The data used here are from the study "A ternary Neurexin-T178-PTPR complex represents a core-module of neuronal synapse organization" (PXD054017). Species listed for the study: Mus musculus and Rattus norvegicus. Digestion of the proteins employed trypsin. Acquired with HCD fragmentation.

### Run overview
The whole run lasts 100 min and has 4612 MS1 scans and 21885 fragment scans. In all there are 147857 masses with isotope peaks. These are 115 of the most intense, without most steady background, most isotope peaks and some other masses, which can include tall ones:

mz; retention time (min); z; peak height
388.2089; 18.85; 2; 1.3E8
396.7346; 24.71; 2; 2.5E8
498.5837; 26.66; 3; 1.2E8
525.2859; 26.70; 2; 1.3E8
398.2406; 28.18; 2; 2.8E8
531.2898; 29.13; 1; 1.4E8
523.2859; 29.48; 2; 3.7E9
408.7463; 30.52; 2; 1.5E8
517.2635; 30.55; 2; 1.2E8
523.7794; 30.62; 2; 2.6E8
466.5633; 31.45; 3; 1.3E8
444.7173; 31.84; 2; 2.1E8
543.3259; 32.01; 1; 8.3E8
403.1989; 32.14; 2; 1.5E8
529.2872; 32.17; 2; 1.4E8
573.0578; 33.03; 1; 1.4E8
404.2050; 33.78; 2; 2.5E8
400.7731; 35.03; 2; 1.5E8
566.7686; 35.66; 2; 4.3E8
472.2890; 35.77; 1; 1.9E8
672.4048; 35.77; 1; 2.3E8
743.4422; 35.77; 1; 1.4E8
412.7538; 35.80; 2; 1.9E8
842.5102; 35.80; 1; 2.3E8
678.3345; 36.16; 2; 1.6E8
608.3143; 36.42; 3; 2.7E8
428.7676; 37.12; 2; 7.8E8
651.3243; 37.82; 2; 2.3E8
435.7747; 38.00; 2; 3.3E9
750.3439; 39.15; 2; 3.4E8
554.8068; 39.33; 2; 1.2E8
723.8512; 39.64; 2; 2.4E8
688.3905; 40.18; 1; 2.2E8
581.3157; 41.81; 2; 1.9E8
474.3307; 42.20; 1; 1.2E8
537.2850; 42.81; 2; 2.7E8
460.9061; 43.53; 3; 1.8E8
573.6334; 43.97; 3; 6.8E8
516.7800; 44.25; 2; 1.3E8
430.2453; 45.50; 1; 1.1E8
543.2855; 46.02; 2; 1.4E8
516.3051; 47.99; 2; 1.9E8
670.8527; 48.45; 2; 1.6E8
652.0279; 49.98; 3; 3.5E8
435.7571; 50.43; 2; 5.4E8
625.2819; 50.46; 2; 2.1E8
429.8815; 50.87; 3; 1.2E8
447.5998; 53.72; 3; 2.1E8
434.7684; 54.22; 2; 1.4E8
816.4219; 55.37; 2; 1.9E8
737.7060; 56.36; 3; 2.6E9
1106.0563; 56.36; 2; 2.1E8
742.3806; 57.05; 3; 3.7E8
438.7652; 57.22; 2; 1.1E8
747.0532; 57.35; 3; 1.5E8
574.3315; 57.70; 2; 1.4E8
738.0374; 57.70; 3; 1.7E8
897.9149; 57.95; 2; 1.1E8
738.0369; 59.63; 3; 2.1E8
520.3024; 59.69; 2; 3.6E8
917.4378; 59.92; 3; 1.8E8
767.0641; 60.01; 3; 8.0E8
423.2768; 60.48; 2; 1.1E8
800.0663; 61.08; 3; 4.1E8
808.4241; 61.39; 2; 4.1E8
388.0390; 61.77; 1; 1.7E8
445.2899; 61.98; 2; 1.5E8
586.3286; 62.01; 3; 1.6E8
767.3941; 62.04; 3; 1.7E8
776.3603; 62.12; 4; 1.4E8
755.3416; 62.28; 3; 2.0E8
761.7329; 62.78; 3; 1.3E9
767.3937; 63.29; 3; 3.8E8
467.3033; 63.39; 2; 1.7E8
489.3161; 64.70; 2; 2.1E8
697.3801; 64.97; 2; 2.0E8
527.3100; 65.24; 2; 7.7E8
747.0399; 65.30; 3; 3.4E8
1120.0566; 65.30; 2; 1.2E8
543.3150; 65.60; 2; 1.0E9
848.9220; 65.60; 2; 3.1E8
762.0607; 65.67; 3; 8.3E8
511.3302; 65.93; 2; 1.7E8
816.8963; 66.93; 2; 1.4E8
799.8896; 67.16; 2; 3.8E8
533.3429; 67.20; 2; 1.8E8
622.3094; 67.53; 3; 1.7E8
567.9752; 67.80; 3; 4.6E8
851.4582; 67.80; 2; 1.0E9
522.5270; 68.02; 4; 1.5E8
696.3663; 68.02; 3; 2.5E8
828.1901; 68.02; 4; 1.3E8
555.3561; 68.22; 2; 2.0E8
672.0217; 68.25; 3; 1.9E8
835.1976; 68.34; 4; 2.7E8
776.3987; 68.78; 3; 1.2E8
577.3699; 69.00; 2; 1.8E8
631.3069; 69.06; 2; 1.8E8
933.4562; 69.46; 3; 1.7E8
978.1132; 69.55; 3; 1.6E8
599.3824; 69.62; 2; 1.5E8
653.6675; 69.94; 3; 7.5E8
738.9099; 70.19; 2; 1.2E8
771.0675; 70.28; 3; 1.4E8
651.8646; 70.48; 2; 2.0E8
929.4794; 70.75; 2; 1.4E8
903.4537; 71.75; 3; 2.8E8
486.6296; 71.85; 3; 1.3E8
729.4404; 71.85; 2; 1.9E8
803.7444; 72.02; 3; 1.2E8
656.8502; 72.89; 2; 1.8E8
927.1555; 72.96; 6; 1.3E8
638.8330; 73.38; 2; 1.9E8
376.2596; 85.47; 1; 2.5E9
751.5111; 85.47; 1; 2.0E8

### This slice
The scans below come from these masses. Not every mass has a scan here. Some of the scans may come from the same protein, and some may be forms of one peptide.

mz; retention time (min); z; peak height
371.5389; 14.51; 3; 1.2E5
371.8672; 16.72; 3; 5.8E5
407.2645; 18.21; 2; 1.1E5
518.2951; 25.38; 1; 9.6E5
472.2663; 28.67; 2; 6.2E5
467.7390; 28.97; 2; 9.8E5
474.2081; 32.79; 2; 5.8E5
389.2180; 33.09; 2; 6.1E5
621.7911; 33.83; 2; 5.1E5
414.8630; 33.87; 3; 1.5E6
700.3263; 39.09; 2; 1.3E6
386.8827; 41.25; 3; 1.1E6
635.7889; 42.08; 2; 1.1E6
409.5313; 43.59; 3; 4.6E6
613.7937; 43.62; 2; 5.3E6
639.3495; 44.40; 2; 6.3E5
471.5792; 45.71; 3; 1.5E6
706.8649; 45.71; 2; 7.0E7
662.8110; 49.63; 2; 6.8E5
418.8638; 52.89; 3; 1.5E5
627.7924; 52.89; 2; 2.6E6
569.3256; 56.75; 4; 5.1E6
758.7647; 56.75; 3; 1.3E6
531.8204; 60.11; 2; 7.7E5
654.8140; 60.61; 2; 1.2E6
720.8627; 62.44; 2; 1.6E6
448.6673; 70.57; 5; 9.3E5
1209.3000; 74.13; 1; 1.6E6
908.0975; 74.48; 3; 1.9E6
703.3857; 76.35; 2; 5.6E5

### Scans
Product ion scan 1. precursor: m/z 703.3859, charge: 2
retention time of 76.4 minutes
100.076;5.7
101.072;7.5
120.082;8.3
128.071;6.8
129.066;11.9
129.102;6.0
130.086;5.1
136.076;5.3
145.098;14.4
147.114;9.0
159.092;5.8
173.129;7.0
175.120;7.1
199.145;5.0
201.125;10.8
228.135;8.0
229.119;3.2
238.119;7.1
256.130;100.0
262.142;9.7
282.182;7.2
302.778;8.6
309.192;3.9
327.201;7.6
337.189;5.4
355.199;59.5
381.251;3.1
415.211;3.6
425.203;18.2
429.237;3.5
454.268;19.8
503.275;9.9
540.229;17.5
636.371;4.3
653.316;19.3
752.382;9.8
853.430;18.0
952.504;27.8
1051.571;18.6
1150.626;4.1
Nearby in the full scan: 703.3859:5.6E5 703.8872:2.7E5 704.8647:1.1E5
Match: [Formyl]-VQVVVTVLDYDK (0.90)
From: Synaptotagmin-1 (Syt1, P46096, Mus musculus) (or a close relative)
Identified fragments: 100.08 -> a1; 101.07 -> Q immonium; 128.07 -> b1; 129.10 -> y1-18; 130.09 -> y1-17; 136.08 -> Y immonium; 147.11 -> y1; 173.13 -> int. VT-28; 199.15 -> int. VV; 201.13 -> int. VT; 228.14 -> a2; 229.12 -> int. LD; 238.12 -> b2-18; 256.13 -> b2; 262.14 -> y2; 327.20 -> a3; 337.19 -> b3-18; 355.20 -> b3; 425.20 -> y3; 429.24 -> int. TVLD; 454.27 -> b4; 540.23 -> y4; 636.37 -> b6-18; 653.32 -> y5; 752.38 -> y6; 853.43 -> y7; 952.50 -> y8; 1051.57 -> y9; 1150.63 -> y10

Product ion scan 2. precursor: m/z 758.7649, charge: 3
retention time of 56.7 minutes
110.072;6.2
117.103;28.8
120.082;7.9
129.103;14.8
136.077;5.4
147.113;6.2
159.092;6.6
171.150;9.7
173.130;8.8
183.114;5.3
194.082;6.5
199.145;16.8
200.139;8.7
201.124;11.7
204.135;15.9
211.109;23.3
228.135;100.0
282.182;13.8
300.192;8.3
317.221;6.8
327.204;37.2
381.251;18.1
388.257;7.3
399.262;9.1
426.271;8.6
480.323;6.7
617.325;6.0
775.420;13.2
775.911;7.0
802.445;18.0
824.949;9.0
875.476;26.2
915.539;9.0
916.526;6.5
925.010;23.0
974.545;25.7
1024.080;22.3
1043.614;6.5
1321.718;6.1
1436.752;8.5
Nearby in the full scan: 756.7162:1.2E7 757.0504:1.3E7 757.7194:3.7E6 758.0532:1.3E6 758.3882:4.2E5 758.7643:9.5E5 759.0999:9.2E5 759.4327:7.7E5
Match: VQVVVTVLDYDKIGKNDAIGK (0.99)
From: Synaptotagmin-1 (Syt1, P46096, Mus musculus)
Identified fragments: 129.10 -> y1-18; 136.08 -> Y immonium; 147.11 -> y1; 171.15 -> int. VV-28; 173.13 -> int. VT-28; 183.11 -> int. VT-18; 199.15 -> int. VV; 200.14 -> a2; 201.12 -> int. VT; 204.14 -> y2; 211.11 -> b2-17; 228.14 -> b2; 300.19 -> y3-17; 317.22 -> y3; 327.20 -> b3; 388.26 -> y4; 399.26 -> int. VVVT; 426.27 -> b4; 617.33 -> y6; 775.42 -> y14^2; 802.45 -> y8; 824.95 -> y15^2; 875.48 -> y16^2; 915.54 -> y9; 925.01 -> y17^2; 974.55 -> y18^2; 1024.08 -> y19^2; 1043.61 -> y10; 1321.72 -> y12; 1436.75 -> y13

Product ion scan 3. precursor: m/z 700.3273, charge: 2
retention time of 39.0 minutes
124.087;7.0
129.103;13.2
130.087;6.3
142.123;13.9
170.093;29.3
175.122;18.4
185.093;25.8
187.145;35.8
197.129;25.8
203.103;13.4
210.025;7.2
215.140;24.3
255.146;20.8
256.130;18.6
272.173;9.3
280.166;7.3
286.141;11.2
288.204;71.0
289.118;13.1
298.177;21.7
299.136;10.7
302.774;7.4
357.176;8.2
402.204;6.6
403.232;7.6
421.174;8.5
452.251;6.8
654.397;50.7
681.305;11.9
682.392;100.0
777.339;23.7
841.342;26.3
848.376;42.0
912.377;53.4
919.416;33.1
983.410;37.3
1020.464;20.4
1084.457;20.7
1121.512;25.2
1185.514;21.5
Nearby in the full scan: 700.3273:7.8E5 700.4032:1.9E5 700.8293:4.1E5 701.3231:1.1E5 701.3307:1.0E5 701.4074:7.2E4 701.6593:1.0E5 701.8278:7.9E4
Match: ITTTAAC[Carbamidomethyl]M[Oxidation]MDLR (0.70) / ITTTAAC[Carbamidomethyl]MM[Oxidation]DLR (0.30)
Localization is not certain.
From: Gamma-aminobutyric acid receptor subunit beta-2 (Gabrb2, P63137, Mus musculus) (or a close relative)
Identified fragments (best match): 175.12 -> y1; 185.09 -> int. TT-18; 187.15 -> a2; 197.13 -> b2-18; 203.10 -> int. TT; 215.14 -> b2; 288.20 -> y2; 298.18 -> b3-18; 403.23 -> y3; 421.17 -> y6^2; 681.31 -> y5; 777.34 -> y6-64; 841.34 -> y6; 848.38 -> b8-18; 912.38 -> y7; 919.42 -> y8-64; 983.41 -> y8; 1020.46 -> y9-64; 1084.46 -> y9; 1121.51 -> y10-64; 1185.51 -> y10

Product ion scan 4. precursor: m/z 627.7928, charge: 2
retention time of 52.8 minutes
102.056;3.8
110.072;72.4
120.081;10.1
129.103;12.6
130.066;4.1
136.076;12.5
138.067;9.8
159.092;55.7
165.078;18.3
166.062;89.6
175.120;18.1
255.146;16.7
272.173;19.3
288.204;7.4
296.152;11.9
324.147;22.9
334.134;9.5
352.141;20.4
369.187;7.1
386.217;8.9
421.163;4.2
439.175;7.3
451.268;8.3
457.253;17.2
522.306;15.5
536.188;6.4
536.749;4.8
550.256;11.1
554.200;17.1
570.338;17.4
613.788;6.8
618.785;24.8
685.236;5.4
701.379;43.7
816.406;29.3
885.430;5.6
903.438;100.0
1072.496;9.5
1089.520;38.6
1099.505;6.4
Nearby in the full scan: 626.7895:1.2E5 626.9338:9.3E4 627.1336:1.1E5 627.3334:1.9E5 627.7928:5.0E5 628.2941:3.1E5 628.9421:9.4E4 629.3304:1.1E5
Match: [Formyl]-HWSDMLANPR (0.90)
From: Synaptotagmin-1 (Syt1, P46096, Mus musculus) (or a close relative)
Identified fragments: 110.07 -> H immonium; 138.07 -> a1; 159.09 -> W immonium; 166.06 -> b1; 175.12 -> y1; 255.15 -> y2-17; 272.17 -> y2; 324.15 -> a2; 334.13 -> b2-18; 352.14 -> b2; 369.19 -> y3-17; 386.22 -> y3; 421.16 -> b3-18; 439.18 -> b3; 457.25 -> y4; 536.19 -> b4-18; 536.75 -> y9-17^2; 554.20 -> b4; 570.34 -> y5; 618.79 -> parent-18^2; 685.24 -> b5; 701.38 -> y6; 816.41 -> y7; 885.43 -> y8-18; 903.44 -> y8; 1072.50 -> y9-17; 1089.52 -> y9

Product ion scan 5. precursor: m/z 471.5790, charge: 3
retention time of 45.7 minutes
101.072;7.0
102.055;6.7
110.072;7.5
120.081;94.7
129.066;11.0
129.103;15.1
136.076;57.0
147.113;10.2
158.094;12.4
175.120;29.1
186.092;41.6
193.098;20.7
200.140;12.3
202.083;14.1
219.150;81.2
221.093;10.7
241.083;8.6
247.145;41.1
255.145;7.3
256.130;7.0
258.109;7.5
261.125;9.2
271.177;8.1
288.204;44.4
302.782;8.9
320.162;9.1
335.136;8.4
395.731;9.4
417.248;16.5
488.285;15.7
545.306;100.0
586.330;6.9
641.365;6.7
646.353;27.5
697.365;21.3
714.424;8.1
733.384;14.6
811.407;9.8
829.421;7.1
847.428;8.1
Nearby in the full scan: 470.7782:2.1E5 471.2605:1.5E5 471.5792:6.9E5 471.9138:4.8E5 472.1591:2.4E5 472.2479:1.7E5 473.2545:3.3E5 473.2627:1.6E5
Match: VFVGYNSTGAELR (0.99)
From: Synaptotagmin-1 (Syt1, P46096, Mus musculus)
Identified fragments: 101.07 -> int. GA-28; 102.06 -> E immonium; 120.08 -> F immonium; 129.07 -> int. GA; 136.08 -> Y immonium; 158.09 -> y1-17; 175.12 -> y1; 193.10 -> int. GY-28; 202.08 -> int. NS; 219.15 -> a2; 221.09 -> int. GY; 247.15 -> b2; 258.11 -> int. GAE; 271.18 -> y2-17; 288.20 -> y2; 320.16 -> int. VGY; 335.14 -> int. GYN; 417.25 -> y3; 488.29 -> y4; 545.31 -> y5; 646.35 -> y6; 733.38 -> y7; 829.42 -> y8-18; 847.43 -> y8

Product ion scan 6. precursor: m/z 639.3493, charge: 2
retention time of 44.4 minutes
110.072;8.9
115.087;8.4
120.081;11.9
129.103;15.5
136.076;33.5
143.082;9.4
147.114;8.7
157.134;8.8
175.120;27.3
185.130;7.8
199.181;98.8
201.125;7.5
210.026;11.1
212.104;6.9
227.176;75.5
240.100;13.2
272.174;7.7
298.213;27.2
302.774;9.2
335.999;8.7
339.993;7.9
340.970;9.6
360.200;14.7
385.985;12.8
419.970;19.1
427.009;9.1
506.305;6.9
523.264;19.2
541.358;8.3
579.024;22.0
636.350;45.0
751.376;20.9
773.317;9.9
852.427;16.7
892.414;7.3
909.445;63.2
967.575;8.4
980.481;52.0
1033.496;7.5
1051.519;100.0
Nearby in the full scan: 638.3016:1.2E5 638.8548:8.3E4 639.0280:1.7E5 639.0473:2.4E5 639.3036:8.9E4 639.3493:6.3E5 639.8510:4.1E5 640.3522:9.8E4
Match: LLAAGTDLYGQR (0.99)
From: Gfo/Idh/MocA-like oxidoreductase domain containing 1 (Gfod1, A0ABK0L8X2, Rattus norvegicus)
Identified fragments: 115.09 -> int. AA-28; 136.08 -> Y immonium; 143.08 -> int. AA; 157.13 -> int. LA-28; 175.12 -> y1; 185.13 -> int. LA; 199.18 -> a2; 227.18 -> b2; 298.21 -> b3; 360.20 -> y3; 523.26 -> y4; 636.35 -> y5; 751.38 -> y6; 852.43 -> y7; 892.41 -> y8-17; 909.45 -> y8; 980.48 -> y9; 1051.52 -> y10

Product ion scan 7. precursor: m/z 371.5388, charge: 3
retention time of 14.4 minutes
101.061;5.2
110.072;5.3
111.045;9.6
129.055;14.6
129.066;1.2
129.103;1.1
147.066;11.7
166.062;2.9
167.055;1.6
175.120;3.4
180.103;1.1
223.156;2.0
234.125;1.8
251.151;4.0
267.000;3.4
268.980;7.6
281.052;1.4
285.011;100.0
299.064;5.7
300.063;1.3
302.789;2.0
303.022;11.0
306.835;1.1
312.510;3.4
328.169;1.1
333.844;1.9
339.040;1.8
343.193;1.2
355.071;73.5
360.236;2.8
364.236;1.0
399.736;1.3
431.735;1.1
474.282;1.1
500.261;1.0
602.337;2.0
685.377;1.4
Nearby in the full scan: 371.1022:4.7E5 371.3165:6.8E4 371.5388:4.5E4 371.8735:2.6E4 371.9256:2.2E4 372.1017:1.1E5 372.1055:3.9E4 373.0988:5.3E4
Match: IHLM[Oxidation]QNGKR (0.90)
From: Synaptotagmin-1 (Syt1, P46096, Mus musculus) (or a close relative)
Identified fragments: 110.07 -> H immonium; 175.12 -> y1; 223.16 -> a2; 251.15 -> b2; 333.84 -> y8^3; 360.24 -> y3; 364.24 -> b3; 399.74 -> y7-64^2; 431.74 -> y7^2; 474.28 -> y4; 500.26 -> y8^2; 602.34 -> y5; 685.38 -> y6-64

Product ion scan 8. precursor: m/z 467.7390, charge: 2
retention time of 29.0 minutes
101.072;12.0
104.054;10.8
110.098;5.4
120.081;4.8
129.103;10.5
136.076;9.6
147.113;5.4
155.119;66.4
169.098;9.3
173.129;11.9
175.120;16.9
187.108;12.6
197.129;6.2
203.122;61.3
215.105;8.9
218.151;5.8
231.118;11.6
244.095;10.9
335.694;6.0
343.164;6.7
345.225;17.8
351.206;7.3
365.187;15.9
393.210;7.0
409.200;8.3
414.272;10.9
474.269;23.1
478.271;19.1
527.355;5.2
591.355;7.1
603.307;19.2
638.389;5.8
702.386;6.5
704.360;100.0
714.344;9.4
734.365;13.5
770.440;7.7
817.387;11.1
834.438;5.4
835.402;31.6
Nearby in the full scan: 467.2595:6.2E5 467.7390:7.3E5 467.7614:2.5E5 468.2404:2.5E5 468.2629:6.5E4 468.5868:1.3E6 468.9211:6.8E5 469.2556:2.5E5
Match: VMTEEGLR (0.99)
From: Phosphatidylserine lipase ABHD16A (Abhd16a, Q6MG55, Rattus norvegicus)
Identified fragments: 104.05 -> M immonium; 175.12 -> y1; 203.12 -> a2; 231.12 -> b2; 345.23 -> y3; 409.20 -> y7-18^2; 474.27 -> y4; 603.31 -> y5; 704.36 -> y6; 817.39 -> y7-18; 835.40 -> y7

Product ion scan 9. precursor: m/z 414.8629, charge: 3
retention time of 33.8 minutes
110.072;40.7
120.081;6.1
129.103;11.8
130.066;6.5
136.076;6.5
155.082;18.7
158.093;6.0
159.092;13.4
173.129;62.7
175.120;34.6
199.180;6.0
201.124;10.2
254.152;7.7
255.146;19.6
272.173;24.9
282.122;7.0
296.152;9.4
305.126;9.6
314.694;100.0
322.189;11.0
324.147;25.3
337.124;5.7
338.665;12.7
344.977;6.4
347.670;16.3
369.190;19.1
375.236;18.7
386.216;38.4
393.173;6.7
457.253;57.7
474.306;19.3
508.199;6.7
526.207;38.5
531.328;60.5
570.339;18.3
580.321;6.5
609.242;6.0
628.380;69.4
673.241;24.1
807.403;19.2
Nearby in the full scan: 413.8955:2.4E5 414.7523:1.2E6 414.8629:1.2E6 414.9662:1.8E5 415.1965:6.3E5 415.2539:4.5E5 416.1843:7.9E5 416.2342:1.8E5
Relative to scan 4, this peptide measures about 12.00 Da lighter. The peaks in common include that scan's y1, y2, y3, y4 and y5. Shifted by that mass: that scan's b5 to 673.24.
Match: HWSDM[Oxidation]LANPR (0.99)
From: Synaptotagmin-1 (Syt1, P46096, Mus musculus) (or a close relative)
Identified fragments: 110.07 -> H immonium; 158.09 -> y1-17; 159.09 -> W immonium; 175.12 -> y1; 255.15 -> y2-17; 272.17 -> y2; 296.15 -> a2; 324.15 -> b2; 337.12 -> b5^2; 369.19 -> y3-17; 386.22 -> y3; 393.17 -> b3-18; 457.25 -> y4; 508.20 -> b4-18; 526.21 -> b4; 570.34 -> y5; 609.24 -> b5-64; 673.24 -> b5

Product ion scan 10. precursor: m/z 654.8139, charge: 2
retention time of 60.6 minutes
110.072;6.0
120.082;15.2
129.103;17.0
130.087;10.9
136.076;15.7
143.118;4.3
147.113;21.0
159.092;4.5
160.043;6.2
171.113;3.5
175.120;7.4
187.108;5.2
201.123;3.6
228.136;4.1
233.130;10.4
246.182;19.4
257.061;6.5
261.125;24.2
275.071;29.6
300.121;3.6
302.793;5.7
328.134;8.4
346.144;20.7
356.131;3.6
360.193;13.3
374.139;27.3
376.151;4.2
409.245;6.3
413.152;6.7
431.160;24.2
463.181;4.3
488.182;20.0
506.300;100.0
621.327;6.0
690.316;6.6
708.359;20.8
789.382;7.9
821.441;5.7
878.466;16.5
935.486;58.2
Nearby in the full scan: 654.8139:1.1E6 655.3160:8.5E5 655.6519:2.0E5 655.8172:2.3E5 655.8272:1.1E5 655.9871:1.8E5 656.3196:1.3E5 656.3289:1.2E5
Match: [Formyl]-MDVGGLSDPYVK (0.85)
From: Synaptotagmin-1 (Syt1, P46096, Mus musculus) (or a close relative)
Identified fragments: 129.10 -> y1-18; 130.09 -> y1-17; 136.08 -> Y immonium; 143.12 -> int. GL-28; 147.11 -> y1; 160.04 -> b1; 171.11 -> int. GL; 201.12 -> int. LS; 228.14 -> int. GGL; 233.13 -> int. PY-28; 246.18 -> y2; 257.06 -> b2-18; 261.13 -> int. PY; 275.07 -> b2; 300.12 -> int. SDP; 346.14 -> a3; 356.13 -> b3-18; 360.19 -> int. PYV; 374.14 -> b3; 376.15 -> int. DPY; 409.25 -> y3; 413.15 -> b4-18; 431.16 -> b4; 463.18 -> int. SDPY; 488.18 -> b5; 506.30 -> y4; 621.33 -> y5; 708.36 -> y6; 821.44 -> y7; 878.47 -> y8; 935.49 -> y9

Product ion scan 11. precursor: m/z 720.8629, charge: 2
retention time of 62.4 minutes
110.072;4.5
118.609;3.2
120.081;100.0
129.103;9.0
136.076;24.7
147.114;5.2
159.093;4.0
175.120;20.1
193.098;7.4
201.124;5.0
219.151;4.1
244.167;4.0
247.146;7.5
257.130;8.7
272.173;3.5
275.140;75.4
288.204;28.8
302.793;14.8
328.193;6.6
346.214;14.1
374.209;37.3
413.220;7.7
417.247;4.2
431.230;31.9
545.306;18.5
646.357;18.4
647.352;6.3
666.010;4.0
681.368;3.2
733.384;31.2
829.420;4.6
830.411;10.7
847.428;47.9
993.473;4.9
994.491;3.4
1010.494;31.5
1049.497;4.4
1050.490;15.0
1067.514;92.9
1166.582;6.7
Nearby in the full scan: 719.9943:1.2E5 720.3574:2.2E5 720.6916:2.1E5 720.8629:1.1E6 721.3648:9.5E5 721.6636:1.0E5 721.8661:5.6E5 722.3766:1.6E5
Compared with scan 5, the neutral mass is about 28.00 Da heavier. Shared peaks include that scan's y1, y2, y3, y5, y6, y7 and y8. Moved by the same mass: scan 5's b2 to 275.14.
Match: [Formyl]-VFVGYNSTGAELR (0.90)
From: Synaptotagmin-1 (Syt1, P46096, Mus musculus)
Identified fragments: 120.08 -> F immonium; 136.08 -> Y immonium; 175.12 -> y1; 247.15 -> a2; 257.13 -> b2-18; 275.14 -> b2; 288.20 -> y2; 346.21 -> a3; 374.21 -> b3; 413.22 -> b4-18; 417.25 -> y3; 431.23 -> b4; 545.31 -> y5; 646.36 -> y6; 733.38 -> y7; 829.42 -> y8-18; 847.43 -> y8; 993.47 -> y9-17; 1010.49 -> y9; 1049.50 -> y10-18; 1050.49 -> y10-17; 1067.51 -> y10; 1166.58 -> y11

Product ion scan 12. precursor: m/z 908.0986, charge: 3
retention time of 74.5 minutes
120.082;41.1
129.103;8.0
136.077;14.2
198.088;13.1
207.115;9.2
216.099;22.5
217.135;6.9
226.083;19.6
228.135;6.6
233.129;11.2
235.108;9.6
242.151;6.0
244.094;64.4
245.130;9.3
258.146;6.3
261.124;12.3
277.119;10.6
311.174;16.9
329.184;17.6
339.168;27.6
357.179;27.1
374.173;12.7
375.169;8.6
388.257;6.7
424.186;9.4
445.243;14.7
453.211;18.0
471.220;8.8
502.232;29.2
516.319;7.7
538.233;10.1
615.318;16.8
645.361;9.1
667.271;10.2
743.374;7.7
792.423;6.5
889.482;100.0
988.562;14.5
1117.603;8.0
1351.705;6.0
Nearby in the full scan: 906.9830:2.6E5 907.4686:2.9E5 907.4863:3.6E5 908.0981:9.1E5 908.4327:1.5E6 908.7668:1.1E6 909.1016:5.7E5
Match: [Formyl]-NTLNPYYNESFSFEVPFEQIQK (0.85)
From: Synaptotagmin-1 (Syt1, P46096, Mus musculus)
Identified fragments: 120.08 -> F immonium; 129.10 -> y1-18; 136.08 -> Y immonium; 207.12 -> int. SF-28; 216.10 -> a2; 217.14 -> int. PF-28; 226.08 -> b2-18; 228.14 -> int. LN; 233.13 -> int. PY-28; 235.11 -> int. SF; 242.15 -> int. QI; 244.09 -> b2; 245.13 -> int. PF; 258.15 -> y2-17; 261.12 -> int. PY; 277.12 -> int. FE; 329.18 -> a3; 339.17 -> b3-18; 357.18 -> b3; 374.17 -> int. PFE; 375.17 -> int. NPY; 388.26 -> y3; 424.19 -> int. PYY; 445.24 -> y7^2; 453.21 -> b4-18; 471.22 -> b4; 502.23 -> int. PFEQ; 516.32 -> y4; 538.23 -> int. NPYY; 615.32 -> int. PFEQI; 645.36 -> y5; 667.27 -> int. PYYNE; 743.37 -> int. PFEQIQ; 792.42 -> y6; 889.48 -> y7; 988.56 -> y8; 1117.60 -> y9; 1351.71 -> y11

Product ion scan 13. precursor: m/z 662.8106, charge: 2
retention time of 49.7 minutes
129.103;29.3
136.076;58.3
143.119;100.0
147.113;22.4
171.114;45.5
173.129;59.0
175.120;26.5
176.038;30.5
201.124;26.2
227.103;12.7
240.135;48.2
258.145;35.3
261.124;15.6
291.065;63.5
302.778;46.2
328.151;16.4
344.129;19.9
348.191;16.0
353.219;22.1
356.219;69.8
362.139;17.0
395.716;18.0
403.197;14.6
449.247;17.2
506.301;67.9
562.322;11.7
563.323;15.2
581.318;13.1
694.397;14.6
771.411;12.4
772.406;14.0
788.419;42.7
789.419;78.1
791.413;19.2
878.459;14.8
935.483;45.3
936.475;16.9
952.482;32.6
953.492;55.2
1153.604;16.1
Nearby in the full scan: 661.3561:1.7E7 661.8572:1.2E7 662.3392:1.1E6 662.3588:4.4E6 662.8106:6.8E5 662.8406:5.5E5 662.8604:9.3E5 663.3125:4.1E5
Against scan 10, the neutral mass is about 15.99 Da heavier. Shared peaks include scan 10's y1, y4, y8 and y9. Shifted by that mass: scan 10's b1 to 176.04, b2 to 291.07.
Match: [Formyl]-M[Oxidation]DVGGLSDPYVK (0.90)
From: Synaptotagmin-1 (Syt1, P46096, Mus musculus) (or a close relative)
Identified fragments: 129.10 -> y1-18; 136.08 -> Y immonium; 147.11 -> y1; 176.04 -> b1; 240.14 -> int. GLS-18; 258.15 -> int. GLS; 291.07 -> b2; 362.14 -> a3; 506.30 -> y4; 878.46 -> y8; 935.48 -> y9

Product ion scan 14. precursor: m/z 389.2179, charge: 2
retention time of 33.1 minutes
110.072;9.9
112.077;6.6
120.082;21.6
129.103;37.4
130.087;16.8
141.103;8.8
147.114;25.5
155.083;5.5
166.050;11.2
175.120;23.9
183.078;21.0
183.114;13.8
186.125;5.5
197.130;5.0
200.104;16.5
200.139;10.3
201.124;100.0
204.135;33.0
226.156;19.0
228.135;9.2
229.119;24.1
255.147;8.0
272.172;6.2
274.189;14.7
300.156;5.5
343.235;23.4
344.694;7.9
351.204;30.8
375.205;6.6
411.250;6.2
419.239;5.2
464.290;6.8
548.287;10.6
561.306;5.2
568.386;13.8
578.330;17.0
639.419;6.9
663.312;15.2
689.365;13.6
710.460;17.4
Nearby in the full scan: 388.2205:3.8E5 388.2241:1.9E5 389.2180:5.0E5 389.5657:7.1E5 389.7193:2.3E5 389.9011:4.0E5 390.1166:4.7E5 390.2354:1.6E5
Match: AQNLFGK (0.99)
From: GRAM domain-containing protein 4 (Gramd4, Q8CB44, Mus musculus)
Identified fragments: 120.08 -> F immonium; 129.10 -> y1-18; 130.09 -> y1-17; 147.11 -> y1; 183.08 -> b2-17; 186.13 -> y2-18; 200.10 -> b2; 204.14 -> y2; 351.20 -> y3; 375.21 -> int. NLF; 464.29 -> y4; 561.31 -> y5-17; 578.33 -> y5; 689.37 -> y6-17

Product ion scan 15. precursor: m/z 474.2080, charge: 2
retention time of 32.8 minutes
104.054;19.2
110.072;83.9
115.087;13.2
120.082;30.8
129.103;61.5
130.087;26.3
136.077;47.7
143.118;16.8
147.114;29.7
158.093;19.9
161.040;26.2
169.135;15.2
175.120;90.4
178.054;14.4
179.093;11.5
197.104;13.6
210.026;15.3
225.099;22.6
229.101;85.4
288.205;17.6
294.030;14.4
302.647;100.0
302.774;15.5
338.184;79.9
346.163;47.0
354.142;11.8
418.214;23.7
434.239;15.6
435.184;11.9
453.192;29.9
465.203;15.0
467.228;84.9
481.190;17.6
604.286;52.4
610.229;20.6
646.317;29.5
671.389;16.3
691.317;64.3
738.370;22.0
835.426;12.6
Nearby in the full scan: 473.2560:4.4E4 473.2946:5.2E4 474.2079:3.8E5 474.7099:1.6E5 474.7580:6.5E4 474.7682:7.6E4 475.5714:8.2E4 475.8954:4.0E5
Match: C[Pyro-carbamidomethyl]ISHEYR (0.75)
From: Adhesion G protein-coupled receptor B2 (Adgrb2, Q8CGM1, Mus musculus), if the peptide is right
Identified fragments: 110.07 -> H immonium; 136.08 -> Y immonium; 158.09 -> y1-17; 175.12 -> y1; 197.10 -> int. SH-28; 225.10 -> int. SH; 229.10 -> a2; 302.65 -> y4^2; 338.18 -> y2; 346.16 -> y5^2; 354.14 -> int. SHE; 453.19 -> a4; 465.20 -> parent-18^2; 467.23 -> y3; 481.19 -> b4; 604.29 -> y4; 610.23 -> b5; 691.32 -> y5

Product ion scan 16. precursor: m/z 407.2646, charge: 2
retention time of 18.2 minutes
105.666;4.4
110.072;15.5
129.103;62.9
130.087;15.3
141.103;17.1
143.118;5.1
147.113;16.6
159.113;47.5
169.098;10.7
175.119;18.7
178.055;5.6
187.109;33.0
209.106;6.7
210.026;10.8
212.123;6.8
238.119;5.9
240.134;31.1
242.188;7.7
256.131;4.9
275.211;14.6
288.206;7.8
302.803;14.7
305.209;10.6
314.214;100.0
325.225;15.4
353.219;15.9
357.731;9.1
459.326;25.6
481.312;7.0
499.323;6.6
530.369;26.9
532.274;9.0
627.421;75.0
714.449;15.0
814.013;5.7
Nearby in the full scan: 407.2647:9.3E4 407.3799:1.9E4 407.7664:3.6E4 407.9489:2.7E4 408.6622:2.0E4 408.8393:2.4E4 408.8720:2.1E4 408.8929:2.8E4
Match: VSPAALKK (0.65) / VSPAAIKK (0.35)
I/L variants: identical fragment masses.
From: Pyrroline-5-carboxylate reductase 2 (Pycr2, Q922Q4, Mus musculus)
Identified fragments (best match): 129.10 -> y1-18; 130.09 -> y1-17; 147.11 -> y1; 159.11 -> a2; 169.10 -> b2-18; 187.11 -> b2; 238.12 -> int. SPA-18; 240.13 -> int. PAA; 242.19 -> int. LK; 256.13 -> int. SPA; 275.21 -> y2; 314.21 -> y6^2; 353.22 -> int. PAAL; 357.73 -> y7^2; 459.33 -> y4; 481.31 -> int. PAALK; 530.37 -> y5; 627.42 -> y6; 714.45 -> y7

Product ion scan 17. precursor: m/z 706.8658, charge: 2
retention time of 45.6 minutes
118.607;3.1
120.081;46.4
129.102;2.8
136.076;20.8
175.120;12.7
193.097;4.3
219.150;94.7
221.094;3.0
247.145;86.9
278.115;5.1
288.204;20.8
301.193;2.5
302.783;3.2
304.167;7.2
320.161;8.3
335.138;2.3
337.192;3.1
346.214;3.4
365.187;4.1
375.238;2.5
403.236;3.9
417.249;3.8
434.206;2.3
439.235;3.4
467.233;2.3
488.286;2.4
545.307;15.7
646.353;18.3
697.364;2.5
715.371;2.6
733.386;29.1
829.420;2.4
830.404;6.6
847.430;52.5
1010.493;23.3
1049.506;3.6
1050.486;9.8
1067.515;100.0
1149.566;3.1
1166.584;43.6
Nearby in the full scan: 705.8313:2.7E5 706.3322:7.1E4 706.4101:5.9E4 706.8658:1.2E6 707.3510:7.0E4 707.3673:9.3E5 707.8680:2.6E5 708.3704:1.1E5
The same neutral mass as scan 5, in a different charge state and at about the same time. Recurring here: that scan's y1, y2, y3, y4, y5, y6, y7 and y8.
Match: VFVGYNSTGAELR (0.99)
From: Synaptotagmin-1 (Syt1, P46096, Mus musculus)
Identified fragments: 120.08 -> F immonium; 136.08 -> Y immonium; 175.12 -> y1; 193.10 -> int. GY-28; 219.15 -> a2; 221.09 -> int. GY; 247.15 -> b2; 278.12 -> int. YN; 288.20 -> y2; 304.17 -> int. FVG; 320.16 -> int. VGY; 335.14 -> int. GYN; 346.21 -> b3; 375.24 -> a4; 403.24 -> b4; 417.25 -> y3; 434.21 -> int. VGYN; 467.23 -> int. FVGY; 488.29 -> y4; 545.31 -> y5; 646.35 -> y6; 715.37 -> y7-18; 733.39 -> y7; 829.42 -> y8-18; 830.40 -> y8-17; 847.43 -> y8; 1010.49 -> y9; 1049.51 -> y10-18; 1050.49 -> y10-17; 1067.52 -> y10; 1149.57 -> y11-17; 1166.58 -> y11

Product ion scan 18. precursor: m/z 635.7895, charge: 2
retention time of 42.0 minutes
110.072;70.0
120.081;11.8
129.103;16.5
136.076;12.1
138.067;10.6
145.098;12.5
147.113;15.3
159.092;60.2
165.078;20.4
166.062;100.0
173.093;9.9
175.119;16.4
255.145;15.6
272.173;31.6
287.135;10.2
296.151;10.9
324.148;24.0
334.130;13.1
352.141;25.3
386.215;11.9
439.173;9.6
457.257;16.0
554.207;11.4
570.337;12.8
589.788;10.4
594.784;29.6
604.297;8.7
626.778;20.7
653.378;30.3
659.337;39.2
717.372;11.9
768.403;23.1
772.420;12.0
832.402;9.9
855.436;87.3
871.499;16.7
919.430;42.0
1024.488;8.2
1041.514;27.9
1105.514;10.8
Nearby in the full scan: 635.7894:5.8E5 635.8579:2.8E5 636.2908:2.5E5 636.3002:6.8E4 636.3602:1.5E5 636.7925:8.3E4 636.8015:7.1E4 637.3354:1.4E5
Compared with scan 4, this peptide measures about 15.99 Da heavier. Recurring here: that scan's b2, b3, b4, y1, y2, y3, y4 and y5. Moved by the same mass: scan 4's y6 to 717.37, y7 to 832.40, y8 to 919.43, y9 to 1105.51.
Match: [Formyl]-HWSDM[Oxidation]LANPR (0.90)
From: Synaptotagmin-1 (Syt1, P46096, Mus musculus) (or a close relative)
Identified fragments: 110.07 -> H immonium; 138.07 -> a1; 159.09 -> W immonium; 166.06 -> b1; 175.12 -> y1; 255.15 -> y2-17; 272.17 -> y2; 324.15 -> a2; 334.13 -> b2-18; 352.14 -> b2; 386.22 -> y3; 439.17 -> b3; 457.26 -> y4; 554.21 -> b4; 570.34 -> y5; 626.78 -> parent-18^2; 653.38 -> y6-64; 717.37 -> y6; 768.40 -> y7-64; 832.40 -> y7; 855.44 -> y8-64; 919.43 -> y8; 1041.51 -> y9-64; 1105.51 -> y9

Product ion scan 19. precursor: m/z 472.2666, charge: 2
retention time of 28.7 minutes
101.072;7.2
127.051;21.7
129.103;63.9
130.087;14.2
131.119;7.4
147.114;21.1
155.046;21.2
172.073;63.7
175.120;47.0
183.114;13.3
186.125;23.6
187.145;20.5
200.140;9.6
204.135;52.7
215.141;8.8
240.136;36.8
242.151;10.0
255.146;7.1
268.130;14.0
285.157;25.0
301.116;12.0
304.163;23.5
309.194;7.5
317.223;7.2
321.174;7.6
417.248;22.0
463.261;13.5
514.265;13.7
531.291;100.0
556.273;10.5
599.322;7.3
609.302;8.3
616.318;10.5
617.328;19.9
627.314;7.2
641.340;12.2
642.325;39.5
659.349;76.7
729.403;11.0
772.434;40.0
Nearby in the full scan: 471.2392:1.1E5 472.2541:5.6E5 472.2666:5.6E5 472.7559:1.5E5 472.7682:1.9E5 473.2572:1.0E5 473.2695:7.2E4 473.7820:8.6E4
Relative to scan 2, this peptide measures about 1330.75 Da lighter. The peaks in common include that scan's y1, y2, y3 and y6.
Match: [Formyl]-IGKNDAIGK (0.85)
From: Synaptotagmin-1 (Syt1, P46096, Mus musculus)
Identified fragments: 129.10 -> y1-18; 130.09 -> y1-17; 147.11 -> y1; 186.13 -> y2-18; 204.14 -> y2; 309.19 -> b3-18; 317.22 -> y3; 463.26 -> parent-18^2; 556.27 -> b5; 599.32 -> y6-18; 609.30 -> b6-18; 617.33 -> y6; 627.31 -> b6

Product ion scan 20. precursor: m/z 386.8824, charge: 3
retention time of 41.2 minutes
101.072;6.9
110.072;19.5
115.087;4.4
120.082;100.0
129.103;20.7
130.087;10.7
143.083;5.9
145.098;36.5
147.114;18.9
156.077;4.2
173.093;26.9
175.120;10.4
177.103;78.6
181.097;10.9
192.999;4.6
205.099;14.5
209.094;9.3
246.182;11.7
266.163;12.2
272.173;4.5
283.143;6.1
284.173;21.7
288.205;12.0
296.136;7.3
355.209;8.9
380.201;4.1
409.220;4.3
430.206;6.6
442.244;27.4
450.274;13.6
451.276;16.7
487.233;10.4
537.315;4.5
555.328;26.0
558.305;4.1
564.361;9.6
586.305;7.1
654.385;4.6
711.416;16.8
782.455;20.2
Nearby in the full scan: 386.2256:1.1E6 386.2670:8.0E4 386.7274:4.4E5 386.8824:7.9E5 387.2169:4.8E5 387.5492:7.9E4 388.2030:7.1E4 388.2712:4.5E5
Match: GFTAAGVLSAHK (0.99)
From: Pyrroline-5-carboxylate reductase 2 (Pycr2, Q922Q4, Mus musculus)
Identified fragments: 110.07 -> H immonium; 115.09 -> int. AA-28; 120.08 -> F immonium; 129.10 -> y1-18; 130.09 -> y1-17; 143.08 -> int. AA; 145.10 -> int. TA-28; 147.11 -> y1; 173.09 -> int. TA; 177.10 -> a2; 205.10 -> b2; 266.16 -> y2-18; 284.17 -> y2; 296.14 -> int. SAH; 355.21 -> y3; 409.22 -> int. LSAH; 430.21 -> b5-18; 442.24 -> y4; 487.23 -> b6-18; 537.32 -> y5-18; 555.33 -> y5; 586.31 -> b7-18; 711.42 -> y7; 782.46 -> y8

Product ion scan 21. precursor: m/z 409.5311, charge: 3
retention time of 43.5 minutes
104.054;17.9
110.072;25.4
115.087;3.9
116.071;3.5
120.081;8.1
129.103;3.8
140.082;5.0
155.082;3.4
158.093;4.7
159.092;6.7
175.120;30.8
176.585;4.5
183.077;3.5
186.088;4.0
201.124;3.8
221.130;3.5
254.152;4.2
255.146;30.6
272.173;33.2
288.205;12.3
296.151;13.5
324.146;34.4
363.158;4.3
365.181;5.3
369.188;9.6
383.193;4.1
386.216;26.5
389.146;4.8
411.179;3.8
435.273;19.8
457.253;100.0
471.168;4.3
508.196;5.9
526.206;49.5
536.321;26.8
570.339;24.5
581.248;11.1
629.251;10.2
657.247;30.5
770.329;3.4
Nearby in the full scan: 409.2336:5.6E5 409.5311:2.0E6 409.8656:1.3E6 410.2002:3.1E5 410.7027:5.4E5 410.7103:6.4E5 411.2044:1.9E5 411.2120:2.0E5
Relative to scan 9, the neutral mass is about 16.00 Da lighter. The peaks in common include scan 9's b2, b4, y1, y2, y3, y4 and y5. Shifted by that mass: scan 9's b5 to 657.25.
Match: HWSDMLANPR (0.99)
From: Synaptotagmin-1 (Syt1, P46096, Mus musculus) (or a close relative)
Identified fragments: 104.05 -> M immonium; 110.07 -> H immonium; 158.09 -> y1-17; 159.09 -> W immonium; 175.12 -> y1; 186.09 -> int. AN; 255.15 -> y2-17; 272.17 -> y2; 296.15 -> a2; 324.15 -> b2; 369.19 -> y3-17; 386.22 -> y3; 389.15 -> int. WSD; 411.18 -> b3; 457.25 -> y4; 508.20 -> b4-18; 526.21 -> b4; 570.34 -> y5; 629.25 -> a5; 657.25 -> b5; 770.33 -> b6

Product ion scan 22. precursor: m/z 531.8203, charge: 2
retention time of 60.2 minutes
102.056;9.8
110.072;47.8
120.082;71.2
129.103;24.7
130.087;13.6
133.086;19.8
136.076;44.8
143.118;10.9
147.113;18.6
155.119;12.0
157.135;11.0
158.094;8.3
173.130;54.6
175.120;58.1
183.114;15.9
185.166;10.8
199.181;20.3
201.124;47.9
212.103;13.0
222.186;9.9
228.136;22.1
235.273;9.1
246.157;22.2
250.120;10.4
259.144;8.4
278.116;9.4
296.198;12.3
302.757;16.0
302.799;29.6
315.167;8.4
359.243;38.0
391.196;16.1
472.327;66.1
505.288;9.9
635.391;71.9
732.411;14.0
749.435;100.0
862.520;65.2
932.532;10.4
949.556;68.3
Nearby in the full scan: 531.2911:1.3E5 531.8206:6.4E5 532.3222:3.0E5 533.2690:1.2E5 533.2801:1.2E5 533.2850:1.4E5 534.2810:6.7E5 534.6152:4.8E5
Match: LSLNYLIAR (0.99)
From: GRAM domain-containing protein 4 (Gramd4, Q8CB44, Mus musculus)
Identified fragments: 136.08 -> Y immonium; 158.09 -> y1-17; 173.13 -> a2; 175.12 -> y1; 183.11 -> b2-18; 201.12 -> b2; 228.14 -> int. LN; 246.16 -> y2; 250.12 -> int. NY-28; 278.12 -> int. NY; 296.20 -> b3-18; 315.17 -> int. SLN; 359.24 -> y3; 472.33 -> y4; 635.39 -> y5; 732.41 -> y6-17; 749.44 -> y6; 862.52 -> y7; 932.53 -> y8-17; 949.56 -> y8

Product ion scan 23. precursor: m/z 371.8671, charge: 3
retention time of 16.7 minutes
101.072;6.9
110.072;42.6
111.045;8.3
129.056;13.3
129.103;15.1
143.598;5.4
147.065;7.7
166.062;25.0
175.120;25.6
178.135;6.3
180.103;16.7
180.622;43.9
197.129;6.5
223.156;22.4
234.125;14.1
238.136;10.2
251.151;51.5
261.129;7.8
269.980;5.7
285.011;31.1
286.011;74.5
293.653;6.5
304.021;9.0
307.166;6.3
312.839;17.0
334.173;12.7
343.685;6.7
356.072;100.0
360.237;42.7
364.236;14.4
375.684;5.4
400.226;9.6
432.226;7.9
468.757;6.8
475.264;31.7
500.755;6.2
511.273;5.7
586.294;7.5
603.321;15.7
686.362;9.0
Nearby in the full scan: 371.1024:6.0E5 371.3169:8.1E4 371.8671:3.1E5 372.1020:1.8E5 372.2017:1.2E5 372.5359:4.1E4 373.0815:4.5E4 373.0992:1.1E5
Compared with scan 7, the neutral mass is about 0.98 Da heavier. Recurring here: scan 7's b2, b3, y1 and y3. Moved by the same mass, divided by the ion's charge: that scan's y4 to 475.26, y5 to 603.32, y7^2 to 432.23, y8^2 to 500.76, y8^3 to 334.17.
Match: IHLM[Oxidation]QN[Deamidated]GKR (0.99)
From: Synaptotagmin-1 (Syt1, P46096, Mus musculus) (or a close relative)
Identified fragments: 101.07 -> Q immonium; 110.07 -> H immonium; 143.60 -> y2-17^2; 175.12 -> y1; 180.62 -> y3^2; 223.16 -> a2; 238.14 -> y4^2; 251.15 -> b2; 261.13 -> int. LM[Oxidation]; 293.65 -> y5-17^2; 334.17 -> y8^3; 343.69 -> y6-64^2; 360.24 -> y3; 364.24 -> b3; 375.68 -> y6^2; 400.23 -> y7-64^2; 432.23 -> y7^2; 468.76 -> y8-64^2; 475.26 -> y4; 500.76 -> y8^2; 511.27 -> b4; 586.29 -> y5-17; 603.32 -> y5; 686.36 -> y6-64

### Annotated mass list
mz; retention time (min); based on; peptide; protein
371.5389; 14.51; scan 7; IHLM[Oxidation]QNGKR; Syt1 (or a close relative)
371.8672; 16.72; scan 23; IHLM[Oxidation]QN[Deamidated]GKR; Syt1 (or a close relative)
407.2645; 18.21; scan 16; VSPAALKK (I or L uncertain); Pycr2
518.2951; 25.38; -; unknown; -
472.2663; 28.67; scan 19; [Formyl]-IGKNDAIGK; Syt1
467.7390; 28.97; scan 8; VMTEEGLR; Abhd16a
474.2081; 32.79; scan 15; C[Pyro-carbamidomethyl]ISHEYR (uncertain); Adgrb2, if the peptide is right
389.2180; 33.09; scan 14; AQNLFGK; Gramd4
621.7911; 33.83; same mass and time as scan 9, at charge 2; HWSDM[Oxidation]LANPR; Syt1 (or a close relative)
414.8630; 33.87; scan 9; HWSDM[Oxidation]LANPR; Syt1 (or a close relative)
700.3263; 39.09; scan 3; ITTTAAC[Carbamidomethyl]M[Oxidation]MDLR (site uncertain); Gabrb2 (or a close relative)
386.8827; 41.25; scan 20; GFTAAGVLSAHK; Pycr2
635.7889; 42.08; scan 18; [Formyl]-HWSDM[Oxidation]LANPR; Syt1 (or a close relative)
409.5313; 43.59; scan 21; HWSDMLANPR; Syt1 (or a close relative)
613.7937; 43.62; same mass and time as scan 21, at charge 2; HWSDMLANPR; Syt1 (or a close relative)
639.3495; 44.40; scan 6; LLAAGTDLYGQR; Gfod1
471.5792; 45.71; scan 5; VFVGYNSTGAELR; Syt1
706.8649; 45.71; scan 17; VFVGYNSTGAELR; Syt1
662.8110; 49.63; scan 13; [Formyl]-M[Oxidation]DVGGLSDPYVK; Syt1 (or a close relative)
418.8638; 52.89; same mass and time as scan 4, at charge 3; [Formyl]-HWSDMLANPR; Syt1 (or a close relative)
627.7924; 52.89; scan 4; [Formyl]-HWSDMLANPR; Syt1 (or a close relative)
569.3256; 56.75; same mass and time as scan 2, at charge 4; VQVVVTVLDYDKIGKNDAIGK; Syt1
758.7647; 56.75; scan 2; VQVVVTVLDYDKIGKNDAIGK; Syt1
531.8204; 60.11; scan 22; LSLNYLIAR; Gramd4
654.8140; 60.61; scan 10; [Formyl]-MDVGGLSDPYVK; Syt1 (or a close relative)
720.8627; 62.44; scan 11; [Formyl]-VFVGYNSTGAELR; Syt1
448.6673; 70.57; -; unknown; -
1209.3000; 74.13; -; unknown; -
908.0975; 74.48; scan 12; [Formyl]-NTLNPYYNESFSFEVPFEQIQK; Syt1
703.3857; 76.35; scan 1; [Formyl]-VQVVVTVLDYDK; Syt1 (or a close relative)

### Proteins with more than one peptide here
- Scans 1, 2, 4, 5, 7, 9, 10, 11, 12, 13, 17, 18, 19, 21 and 23: 8 peptides of Synaptotagmin-1 (Syt1, P46096, Mus musculus). These scans cover residues 302-322 and 333-398 of its 421 residues. 4 of the peptides could also come from a close relative.
- Scans 14 and 22: 2 peptides of GRAM domain-containing protein 4 (Gramd4, Q8CB44, Mus musculus). These scans cover residues 317-325 and 364-370 of its 633 residues.
- Scans 16 and 20: 2 peptides of Pyrroline-5-carboxylate reductase 2 (Pycr2, Q922Q4, Mus musculus). These scans cover residues 18-29 and 277-284 of its 320 residues.